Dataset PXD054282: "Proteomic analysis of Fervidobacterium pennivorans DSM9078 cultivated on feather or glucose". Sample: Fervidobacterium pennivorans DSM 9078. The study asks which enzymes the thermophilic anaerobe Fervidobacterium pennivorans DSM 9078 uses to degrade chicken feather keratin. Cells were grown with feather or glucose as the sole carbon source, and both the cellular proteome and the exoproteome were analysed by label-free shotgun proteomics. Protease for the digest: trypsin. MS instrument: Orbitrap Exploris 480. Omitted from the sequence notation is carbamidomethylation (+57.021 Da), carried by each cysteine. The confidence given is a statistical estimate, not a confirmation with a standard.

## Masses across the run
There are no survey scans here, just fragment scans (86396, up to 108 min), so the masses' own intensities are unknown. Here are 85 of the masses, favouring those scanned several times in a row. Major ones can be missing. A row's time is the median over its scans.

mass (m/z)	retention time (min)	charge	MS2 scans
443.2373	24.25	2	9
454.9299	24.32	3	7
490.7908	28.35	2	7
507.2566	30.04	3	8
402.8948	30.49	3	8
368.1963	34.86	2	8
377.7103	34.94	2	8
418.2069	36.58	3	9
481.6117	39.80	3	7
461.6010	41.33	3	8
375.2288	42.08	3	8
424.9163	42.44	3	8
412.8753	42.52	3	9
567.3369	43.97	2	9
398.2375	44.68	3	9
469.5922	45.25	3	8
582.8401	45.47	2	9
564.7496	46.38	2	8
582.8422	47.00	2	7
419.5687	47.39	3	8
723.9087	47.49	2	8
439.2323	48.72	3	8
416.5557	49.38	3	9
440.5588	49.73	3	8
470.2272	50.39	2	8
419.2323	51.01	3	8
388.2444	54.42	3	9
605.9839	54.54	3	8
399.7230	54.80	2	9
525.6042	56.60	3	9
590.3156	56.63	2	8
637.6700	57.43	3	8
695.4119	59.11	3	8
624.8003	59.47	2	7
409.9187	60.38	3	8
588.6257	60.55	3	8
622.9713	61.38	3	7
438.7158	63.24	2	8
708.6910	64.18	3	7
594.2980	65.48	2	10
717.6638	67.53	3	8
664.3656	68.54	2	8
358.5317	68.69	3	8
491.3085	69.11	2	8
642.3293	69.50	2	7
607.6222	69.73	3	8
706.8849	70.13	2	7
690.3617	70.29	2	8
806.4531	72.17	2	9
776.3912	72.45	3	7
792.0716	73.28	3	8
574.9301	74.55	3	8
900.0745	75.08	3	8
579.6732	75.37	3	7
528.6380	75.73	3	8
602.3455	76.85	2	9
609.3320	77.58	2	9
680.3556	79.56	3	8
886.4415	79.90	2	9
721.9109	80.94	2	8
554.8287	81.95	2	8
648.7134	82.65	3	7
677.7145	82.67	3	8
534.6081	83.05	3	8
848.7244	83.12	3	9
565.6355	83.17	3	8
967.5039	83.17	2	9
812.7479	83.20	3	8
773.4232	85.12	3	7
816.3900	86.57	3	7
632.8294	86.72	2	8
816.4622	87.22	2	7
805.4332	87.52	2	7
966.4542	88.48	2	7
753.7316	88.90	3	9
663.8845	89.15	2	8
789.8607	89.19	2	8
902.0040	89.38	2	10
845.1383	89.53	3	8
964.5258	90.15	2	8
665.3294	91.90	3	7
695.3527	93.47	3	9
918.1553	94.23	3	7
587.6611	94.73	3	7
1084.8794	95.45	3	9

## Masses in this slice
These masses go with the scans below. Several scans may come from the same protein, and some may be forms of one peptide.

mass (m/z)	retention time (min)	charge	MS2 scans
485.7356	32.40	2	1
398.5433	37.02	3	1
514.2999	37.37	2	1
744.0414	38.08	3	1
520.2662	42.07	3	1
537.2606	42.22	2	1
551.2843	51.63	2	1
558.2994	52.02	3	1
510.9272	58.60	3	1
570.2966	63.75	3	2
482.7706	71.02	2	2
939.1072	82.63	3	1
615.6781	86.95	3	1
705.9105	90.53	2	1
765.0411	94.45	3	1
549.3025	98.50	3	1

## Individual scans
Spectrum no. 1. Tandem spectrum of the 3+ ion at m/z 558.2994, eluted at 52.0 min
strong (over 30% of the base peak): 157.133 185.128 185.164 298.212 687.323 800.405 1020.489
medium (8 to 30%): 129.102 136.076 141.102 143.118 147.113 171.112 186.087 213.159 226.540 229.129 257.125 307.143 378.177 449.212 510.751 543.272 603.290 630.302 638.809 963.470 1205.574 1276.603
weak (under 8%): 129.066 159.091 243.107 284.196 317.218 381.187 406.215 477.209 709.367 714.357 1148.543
Fragment assignments: 129.07 -> int(AG), 129.10 -> y1-18, 136.08 -> immonium Y, 143.12 -> int(VA-28), 147.11 -> y1, 157.13 -> a2, 171.11 -> int(VA), 185.13 -> b2, 185.16 -> int(LV-28), 186.09 -> int(AGG), 213.16 -> int(LV), 243.11 -> int(GGAG), 257.13 -> int(AGGA), 284.20 -> int(LVA), 298.21 -> b3, 307.14 -> y2, 381.19 -> int(GSHV), 406.22 -> y3, 510.75 -> y9(2+), 543.27 -> y4, 603.29 -> y12(2+), 630.30 -> y5, 638.81 -> y13(2+), 687.32 -> y6, 800.41 -> y7, 963.47 -> y8, 1020.49 -> y9, 1148.54 -> y11, 1205.57 -> y12, 1276.60 -> y13
ID: AILVAGGAGYIGSHVCK
ID confidence: high
Also possible: none in contention
From: UDP-glucose 4-epimerase (Ferpe_1485, H9UDG1)

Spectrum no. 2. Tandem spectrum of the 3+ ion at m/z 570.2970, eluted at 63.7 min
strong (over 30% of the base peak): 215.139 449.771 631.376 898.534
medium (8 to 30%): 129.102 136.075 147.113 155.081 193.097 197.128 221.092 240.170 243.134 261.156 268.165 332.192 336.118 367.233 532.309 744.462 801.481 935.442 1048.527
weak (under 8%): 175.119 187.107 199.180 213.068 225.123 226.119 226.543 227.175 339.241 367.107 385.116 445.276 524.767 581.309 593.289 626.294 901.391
Fragment assignments: 136.08 -> immonium Y, 175.12 -> y1, 193.10 -> a2, 221.09 -> b2, 336.12 -> b3, 524.77 -> y9(2+), 581.31 -> y10(2+), 593.29 -> y5, 935.44 -> y8, 1048.53 -> y9
ID: GYDVIILDNLSHGHR
ID confidence: high
Also possible: none in contention
From: UDP-glucose 4-epimerase (Ferpe_1485, H9UDG1)
Likely also present: ELPGIVSIANK [z=2] - 147.11 -> y1, 243.13 -> b2, 261.16 -> y2, 332.19 -> y3, 445.28 -> y4, 532.31 -> y5, 631.38 -> y6, 744.46 -> y7, 801.48 -> y8, 898.53 -> y9

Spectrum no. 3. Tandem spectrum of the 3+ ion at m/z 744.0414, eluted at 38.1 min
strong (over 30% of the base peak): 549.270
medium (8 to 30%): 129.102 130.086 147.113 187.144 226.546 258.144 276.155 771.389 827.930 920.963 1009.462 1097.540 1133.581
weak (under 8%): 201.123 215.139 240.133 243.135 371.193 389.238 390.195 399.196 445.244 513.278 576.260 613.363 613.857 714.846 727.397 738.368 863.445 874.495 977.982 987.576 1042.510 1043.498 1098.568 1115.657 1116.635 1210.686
Fragment assignments: 129.10 -> y1-18, 130.09 -> y1-17, 147.11 -> y1, 201.12 -> a2, 258.14 -> y2-18, 276.16 -> y2, 390.20 -> y3, 445.24 -> int(PAYL), 549.27 -> b10(2+), 576.26 -> y5, 714.85 -> b13(2+), 738.37 -> precursor-17(3+), 771.39 -> b14(2+), 827.93 -> b15(2+), 863.45 -> b16(2+), 920.96 -> b17(2+), 977.98 -> b18(2+), 1042.51 -> b19(2+), 1097.54 -> b10, 1133.58 -> y10
ID: VEETGRRPGDPAYLIADNEK
ID confidence: fairly high
Also possible: none in contention
From: UDP-glucose 4-epimerase (Ferpe_1485, H9UDG1)

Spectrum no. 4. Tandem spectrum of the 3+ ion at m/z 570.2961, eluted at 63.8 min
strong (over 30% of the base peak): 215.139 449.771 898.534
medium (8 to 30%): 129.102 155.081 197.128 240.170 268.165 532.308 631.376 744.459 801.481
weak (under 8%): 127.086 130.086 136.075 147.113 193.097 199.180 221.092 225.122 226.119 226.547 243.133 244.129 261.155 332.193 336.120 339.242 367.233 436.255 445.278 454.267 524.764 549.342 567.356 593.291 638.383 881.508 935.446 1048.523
Same precursor as scan 2 and at about the same time. Shared peaks include that scan's b2, b3, y5, y8, y9 and y9(2+).
Fragment assignments: 136.08 -> immonium Y, 193.10 -> a2, 221.09 -> b2, 336.12 -> b3, 524.76 -> y9(2+), 593.29 -> y5, 935.45 -> y8, 1048.52 -> y9
ID: GYDVIILDNLSHGHR
ID confidence: fairly high
Also possible: none in contention
From: UDP-glucose 4-epimerase (Ferpe_1485, H9UDG1)
Likely also present: ELPGIVSIANK [z=2] - 147.11 -> y1, 243.13 -> b2, 261.16 -> y2, 332.19 -> y3, 445.28 -> y4, 532.31 -> y5, 631.38 -> y6, 744.46 -> y7, 801.48 -> y8, 898.53 -> y9

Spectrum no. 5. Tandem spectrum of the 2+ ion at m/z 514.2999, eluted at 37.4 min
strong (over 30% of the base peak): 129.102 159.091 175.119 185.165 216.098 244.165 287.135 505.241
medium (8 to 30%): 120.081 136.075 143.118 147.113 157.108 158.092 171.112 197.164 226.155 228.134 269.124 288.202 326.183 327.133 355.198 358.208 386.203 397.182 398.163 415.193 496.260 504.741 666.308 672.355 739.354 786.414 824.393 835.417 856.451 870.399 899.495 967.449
Fragment assignments: 129.10 -> y1-18, 147.11 -> y1, 159.09 -> immonium W, 226.16 -> b4-18(2+), 244.17 -> y2, 355.20 -> y3-18, 786.41 -> y6, 899.50 -> y7
ID: KILNWEPK
ID confidence: high
Also possible: none in contention
From: UDP-glucose 4-epimerase (Ferpe_1485, H9UDG1)

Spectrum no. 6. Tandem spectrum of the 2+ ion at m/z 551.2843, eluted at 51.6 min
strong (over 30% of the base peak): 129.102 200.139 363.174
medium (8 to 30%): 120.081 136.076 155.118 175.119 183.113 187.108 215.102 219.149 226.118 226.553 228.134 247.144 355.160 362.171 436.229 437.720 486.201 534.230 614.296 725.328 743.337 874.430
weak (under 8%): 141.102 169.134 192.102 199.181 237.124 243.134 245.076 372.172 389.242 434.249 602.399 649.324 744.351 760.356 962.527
Fragment assignments: -
ID: unidentified

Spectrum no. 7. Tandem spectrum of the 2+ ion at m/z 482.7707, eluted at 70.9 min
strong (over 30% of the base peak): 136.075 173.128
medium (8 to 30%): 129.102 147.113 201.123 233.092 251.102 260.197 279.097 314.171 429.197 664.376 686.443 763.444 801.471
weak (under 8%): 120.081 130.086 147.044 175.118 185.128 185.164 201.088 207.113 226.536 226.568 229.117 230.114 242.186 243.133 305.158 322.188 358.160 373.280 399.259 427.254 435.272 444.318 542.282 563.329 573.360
Fragment assignments: 129.10 -> y1-18, 130.09 -> y1-17, 136.08 -> immonium Y, 147.11 -> y1, 185.13 -> int(AI), 201.09 -> int(EA), 229.12 -> int(DL), 242.19 -> y2-18, 243.13 -> int(LE), 251.10 -> a2, 260.20 -> y2, 279.10 -> b2, 314.17 -> int(LEA), 358.16 -> int(DLE), 373.28 -> y3, 427.25 -> int(LEAI), 429.20 -> int(DLEA), 444.32 -> y4, 573.36 -> y5, 686.44 -> y6, 801.47 -> y7
ID: YDLEAIIK
ID confidence: high
Also possible: none in contention
From: UDP-glucose 4-epimerase (Ferpe_1485, H9UDG1)
Likely also present: SLVTQIFR [z=2] - 175.12 -> y1, 201.12 -> b2, 322.19 -> y2, 435.27 -> y3, 563.33 -> y4, 664.38 -> y5, 763.44 -> y6

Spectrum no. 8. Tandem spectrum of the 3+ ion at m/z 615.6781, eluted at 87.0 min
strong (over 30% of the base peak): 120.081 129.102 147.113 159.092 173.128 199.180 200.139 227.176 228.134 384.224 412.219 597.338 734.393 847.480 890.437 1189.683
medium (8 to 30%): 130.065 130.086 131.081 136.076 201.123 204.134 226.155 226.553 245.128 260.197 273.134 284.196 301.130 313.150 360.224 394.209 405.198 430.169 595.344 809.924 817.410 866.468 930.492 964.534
Fragment assignments: 129.10 -> y1-18, 130.09 -> y1-17, 136.08 -> immonium Y, 147.11 -> y1, 159.09 -> immonium W, 199.18 -> a2, 227.18 -> b2, 260.20 -> y2, 430.17 -> int(NWE), 595.34 -> y10(2+), 809.92 -> y13(2+), 866.47 -> y14(2+), 964.53 -> y8, 1189.68 -> y10
ID: ILNWEPKYDLEAIIK
ID confidence: fairly high
Also possible: none in contention
From: UDP-glucose 4-epimerase (Ferpe_1485, H9UDG1)

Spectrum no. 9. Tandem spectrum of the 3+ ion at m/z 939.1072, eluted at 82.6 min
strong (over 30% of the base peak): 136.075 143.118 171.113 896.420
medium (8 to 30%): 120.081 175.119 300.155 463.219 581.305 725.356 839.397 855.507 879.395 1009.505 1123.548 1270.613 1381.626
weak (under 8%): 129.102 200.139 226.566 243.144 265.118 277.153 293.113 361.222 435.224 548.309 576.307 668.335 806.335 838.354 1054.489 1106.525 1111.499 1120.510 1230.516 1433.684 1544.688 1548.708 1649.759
Fragment assignments: 120.08 -> immonium F, 136.08 -> immonium Y, 143.12 -> a2, 171.11 -> b2, 175.12 -> y1, 243.14 -> int(NK), 265.12 -> int(EY-28), 277.15 -> int(YL), 293.11 -> int(EY), 300.16 -> b3, 361.22 -> y3, 435.22 -> a4, 463.22 -> b4, 548.31 -> a5, 576.31 -> b5, 581.31 -> y5, 668.34 -> y6, 725.36 -> y7, 839.40 -> y8, 879.40 -> y9-17, 896.42 -> y9, 1009.51 -> y10, 1054.49 -> y19(2+), 1106.53 -> y11-17, 1111.50 -> y20-17(2+), 1123.55 -> y11, 1270.61 -> y12, 1381.63 -> b12, 1433.68 -> y13, 1544.69 -> b13, 1548.71 -> y14, 1649.76 -> y15
ID: GLEYLMSENKTDYFNLGNGSGYSVR picked at isotope +1
ID confidence: high
Also possible: none in contention
From: UDP-glucose 4-epimerase (Ferpe_1485, H9UDG1)

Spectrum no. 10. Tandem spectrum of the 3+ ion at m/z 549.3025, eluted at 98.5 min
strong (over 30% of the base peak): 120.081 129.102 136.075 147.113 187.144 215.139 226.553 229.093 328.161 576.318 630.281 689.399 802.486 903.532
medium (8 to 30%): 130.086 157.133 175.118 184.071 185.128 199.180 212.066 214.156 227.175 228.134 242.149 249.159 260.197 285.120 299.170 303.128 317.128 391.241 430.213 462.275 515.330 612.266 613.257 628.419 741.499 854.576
Fragment assignments: 129.10 -> y1-18, 130.09 -> y1-17, 147.11 -> y1, 187.14 -> int(TI-28), 199.18 -> int(LL-28), 212.07 -> b2-17, 215.14 -> int(TI), 227.18 -> int(LL), 228.13 -> int(LN), 229.09 -> b2, 260.20 -> y2, 285.12 -> int(SNT-18), 299.17 -> int(LNA), 303.13 -> int(SNT), 317.13 -> int(NAM), 328.16 -> b3, 391.24 -> y3, 430.21 -> int(LNAM), 462.28 -> y4, 576.32 -> y5, 613.26 -> b6-17, 630.28 -> b6, 689.40 -> y6, 802.49 -> y7, 903.53 -> y8
ID: NNVSNTITLLNAMLK
ID confidence: high
Also possible: none in contention
From: UDP-glucose 4-epimerase (Ferpe_1485, H9UDG1)

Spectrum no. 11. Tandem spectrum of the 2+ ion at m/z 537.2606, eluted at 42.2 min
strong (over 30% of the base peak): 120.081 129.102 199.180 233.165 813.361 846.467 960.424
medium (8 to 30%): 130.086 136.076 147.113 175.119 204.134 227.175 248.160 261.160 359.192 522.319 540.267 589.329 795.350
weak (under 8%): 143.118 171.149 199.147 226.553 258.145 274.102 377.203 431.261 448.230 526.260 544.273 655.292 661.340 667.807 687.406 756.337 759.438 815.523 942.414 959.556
Fragment assignments: 120.08 -> immonium F, 129.10 -> y1-18, 130.09 -> y1-17, 136.08 -> immonium Y, 147.11 -> y1, 233.17 -> a2, 248.16 -> y2, 261.16 -> b2, 274.10 -> int(GTD), 359.19 -> y3-18, 377.20 -> y3, 540.27 -> y4, 655.29 -> y5, 756.34 -> y6, 795.35 -> y7-18, 813.36 -> y7, 942.41 -> y8-18, 960.42 -> y8
ID: IFGTDYETK
ID confidence: high
Also possible: none in contention
From: UDP-glucose 4-epimerase (Ferpe_1485, H9UDG1)
Likely also present: IISGLSAGAVKG [z=2] - 204.13 -> y2, 227.18 -> b2, 431.26 -> y5, 589.33 -> y7, 759.44 -> y9, 846.47 -> y10, 959.56 -> y11

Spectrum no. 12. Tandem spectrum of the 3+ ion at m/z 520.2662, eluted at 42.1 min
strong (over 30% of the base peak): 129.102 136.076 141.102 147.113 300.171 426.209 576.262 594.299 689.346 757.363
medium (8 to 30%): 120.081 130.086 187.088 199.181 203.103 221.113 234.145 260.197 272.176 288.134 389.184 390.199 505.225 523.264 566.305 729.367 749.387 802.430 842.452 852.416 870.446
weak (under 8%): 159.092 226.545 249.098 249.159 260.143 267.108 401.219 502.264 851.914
Relative to scan 3, the neutral mass is about 671.33 Da lighter. The peaks in common include that scan's y1, y3 and y5. Moved by the same mass: that scan's b10 to 426.21 (b4 here).
Fragment assignments: 129.10 -> y1-18, 130.09 -> y1-17, 136.08 -> immonium Y, 147.11 -> y1, 187.09 -> y3-17(2+), 390.20 -> y3, 426.21 -> b4, 505.23 -> y4, 523.26 -> b5, 566.31 -> a6, 576.26 -> y5, 594.30 -> b6, 689.35 -> y6, 729.37 -> a7, 757.36 -> b7, 802.43 -> y7, 842.45 -> a8, 870.45 -> b8
ID: RPGDPAYLIADNEK
ID confidence: high
Also possible: none in contention
From: UDP-glucose 4-epimerase (Ferpe_1485, H9UDG1)

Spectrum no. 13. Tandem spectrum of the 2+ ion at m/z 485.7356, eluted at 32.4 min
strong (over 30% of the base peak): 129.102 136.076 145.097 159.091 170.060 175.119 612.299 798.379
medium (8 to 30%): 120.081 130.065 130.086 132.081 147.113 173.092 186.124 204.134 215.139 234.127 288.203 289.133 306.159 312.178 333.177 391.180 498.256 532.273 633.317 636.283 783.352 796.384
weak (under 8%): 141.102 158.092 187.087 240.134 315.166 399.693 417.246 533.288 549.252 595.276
Fragment assignments: 145.10 -> a2, 158.09 -> y1-17, 159.09 -> immonium W, 173.09 -> b2, 175.12 -> y1, 312.18 -> y2, 391.18 -> y5-17(2+), 399.69 -> y5(2+), 498.26 -> y3, 595.28 -> y4-17, 612.30 -> y4, 798.38 -> y5
ID: TAWNWHR
ID confidence: high
Also possible: none in contention
From: UDP-glucose 4-epimerase (Ferpe_1485, H9UDG1)
Likely also present: WFSSEEGK [z=2] - 147.11 -> y1, 204.13 -> y2, 333.18 -> y3, 549.25 -> y5, 636.28 -> y6, 783.35 -> y7

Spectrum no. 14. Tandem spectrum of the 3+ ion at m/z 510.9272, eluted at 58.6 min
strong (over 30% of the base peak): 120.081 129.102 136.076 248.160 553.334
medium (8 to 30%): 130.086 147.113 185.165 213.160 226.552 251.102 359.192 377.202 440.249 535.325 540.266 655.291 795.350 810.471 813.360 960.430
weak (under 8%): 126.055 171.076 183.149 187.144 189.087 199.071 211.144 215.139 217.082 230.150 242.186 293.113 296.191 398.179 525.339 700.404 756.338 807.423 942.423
Against scan 11, this peptide measures about 457.25 Da heavier. Shared peaks include scan 11's y1, y2, y3, y4, y5, y6, y7 and y8.
Fragment assignments: 120.08 -> immonium F, 129.10 -> y1-18, 130.09 -> y1-17, 136.08 -> immonium Y, 147.11 -> y1, 189.09 -> a2, 199.07 -> b2-18, 217.08 -> b2, 230.15 -> y2-18, 242.19 -> int(IK), 248.16 -> y2, 293.11 -> int(YE), 359.19 -> y3-18, 377.20 -> y3, 398.18 -> y7-18(2+), 440.25 -> b4-18, 540.27 -> y4, 553.33 -> b5-18, 655.29 -> y5, 700.40 -> b6-18, 756.34 -> y6, 795.35 -> y7-18, 813.36 -> y7, 942.42 -> y8-18, 960.43 -> y8
ID: ESIKIFGTDYETK
ID confidence: high
Also possible: none in contention
From: UDP-glucose 4-epimerase (Ferpe_1485, H9UDG1)

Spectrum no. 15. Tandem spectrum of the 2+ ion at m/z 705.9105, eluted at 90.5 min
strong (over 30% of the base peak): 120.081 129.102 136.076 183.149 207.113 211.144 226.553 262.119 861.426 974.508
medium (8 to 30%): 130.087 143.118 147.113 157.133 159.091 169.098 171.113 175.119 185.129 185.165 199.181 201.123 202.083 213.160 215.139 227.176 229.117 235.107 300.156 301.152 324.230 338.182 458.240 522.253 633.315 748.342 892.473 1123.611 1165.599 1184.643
Fragment assignments: 175.12 -> y1, 199.18 -> a2, 227.18 -> b2, 300.16 -> int(LDA), 324.23 -> b3, 633.32 -> y6, 748.34 -> y7, 861.43 -> y8, 974.51 -> y9, 1184.64 -> y11
ID: LIPLILDAACGVR
ID confidence: high
Also possible: none in contention
From: UDP-glucose 4-epimerase (Ferpe_1485, H9UDG1)

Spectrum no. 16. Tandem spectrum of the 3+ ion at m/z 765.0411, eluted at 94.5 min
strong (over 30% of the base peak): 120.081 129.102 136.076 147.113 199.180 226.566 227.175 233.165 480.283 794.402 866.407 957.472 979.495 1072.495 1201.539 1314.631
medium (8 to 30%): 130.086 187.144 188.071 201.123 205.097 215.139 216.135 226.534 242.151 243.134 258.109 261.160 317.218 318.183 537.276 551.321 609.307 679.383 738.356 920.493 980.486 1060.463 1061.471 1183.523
Fragment assignments: 129.10 -> y1-18, 130.09 -> y1-17, 136.08 -> immonium Y, 147.11 -> y1, 199.18 -> int(IL-28), 215.14 -> int(LE-28), 216.14 -> b2, 227.18 -> int(IL), 242.15 -> int(QI), 243.13 -> int(LE), 258.11 -> int(EQ), 317.22 -> y3, 480.28 -> y4, 551.32 -> y5, 609.31 -> b5, 679.38 -> y6, 738.36 -> b6, 794.40 -> y7, 866.41 -> b7, 957.47 -> y8, 979.50 -> b8, 1072.50 -> y9, 1183.52 -> y10-18, 1201.54 -> y10, 1314.63 -> y11
ID: SKYMVEQILEDYDQAYGLK
ID confidence: high
Also possible: none in contention
From: UDP-glucose 4-epimerase (Ferpe_1485, H9UDG1)

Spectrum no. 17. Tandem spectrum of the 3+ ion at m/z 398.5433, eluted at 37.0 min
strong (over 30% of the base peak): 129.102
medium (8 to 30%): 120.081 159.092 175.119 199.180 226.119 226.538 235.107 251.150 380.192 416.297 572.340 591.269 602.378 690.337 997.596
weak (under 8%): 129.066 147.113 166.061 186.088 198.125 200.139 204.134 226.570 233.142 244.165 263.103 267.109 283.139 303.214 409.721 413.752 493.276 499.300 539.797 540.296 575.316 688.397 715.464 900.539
Fragment assignments: 120.08 -> immonium F, 175.12 -> y1, 409.72 -> y7(2+), 591.27 -> y5, 690.34 -> y6
ID: IDFKVEETGR
ID confidence: medium
Also possible: LDFKVEETGR [very low]
Leucine and isoleucine cannot be told apart here.
From: UDP-glucose 4-epimerase (Ferpe_1485, H9UDG1)

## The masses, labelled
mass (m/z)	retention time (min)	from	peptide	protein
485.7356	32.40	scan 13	TAWNWHR	UDP-glucose 4-epimerase (H9UDG1)
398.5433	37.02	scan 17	IDFKVEETGR (I or L uncertain)	UDP-glucose 4-epimerase (H9UDG1)
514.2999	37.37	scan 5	KILNWEPK	UDP-glucose 4-epimerase (H9UDG1)
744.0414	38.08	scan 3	VEETGRRPGDPAYLIADNEK	UDP-glucose 4-epimerase (H9UDG1)
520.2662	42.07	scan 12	RPGDPAYLIADNEK	UDP-glucose 4-epimerase (H9UDG1)
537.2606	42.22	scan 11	IFGTDYETK	UDP-glucose 4-epimerase (H9UDG1)
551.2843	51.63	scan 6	unassigned	-
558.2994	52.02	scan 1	AILVAGGAGYIGSHVCK	UDP-glucose 4-epimerase (H9UDG1)
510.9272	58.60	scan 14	ESIKIFGTDYETK	UDP-glucose 4-epimerase (H9UDG1)
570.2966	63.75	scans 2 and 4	GYDVIILDNLSHGHR	UDP-glucose 4-epimerase (H9UDG1)
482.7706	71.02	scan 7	YDLEAIIK	UDP-glucose 4-epimerase (H9UDG1)
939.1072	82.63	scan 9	GLEYLMSENKTDYFNLGNGSGYSVR picked at isotope +1	UDP-glucose 4-epimerase (H9UDG1)
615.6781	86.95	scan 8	ILNWEPKYDLEAIIK	UDP-glucose 4-epimerase (H9UDG1)
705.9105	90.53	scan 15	LIPLILDAACGVR	UDP-glucose 4-epimerase (H9UDG1)
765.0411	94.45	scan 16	SKYMVEQILEDYDQAYGLK	UDP-glucose 4-epimerase (H9UDG1)
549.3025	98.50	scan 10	NNVSNTITLLNAMLK	UDP-glucose 4-epimerase (H9UDG1)

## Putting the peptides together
- Scans 1, 2, 3, 4, 5, 7, 8, 9, 10, 11, 12, 13, 14, 15, 16 and 17: 15 peptides of UDP-glucose 4-epimerase (Ferpe_1485, H9UDG1). These scans cover residues 2-18, 24-38, 91-105, 143-161, 189-214, 235-259, 271-294 and 297-319 of its 329 residues.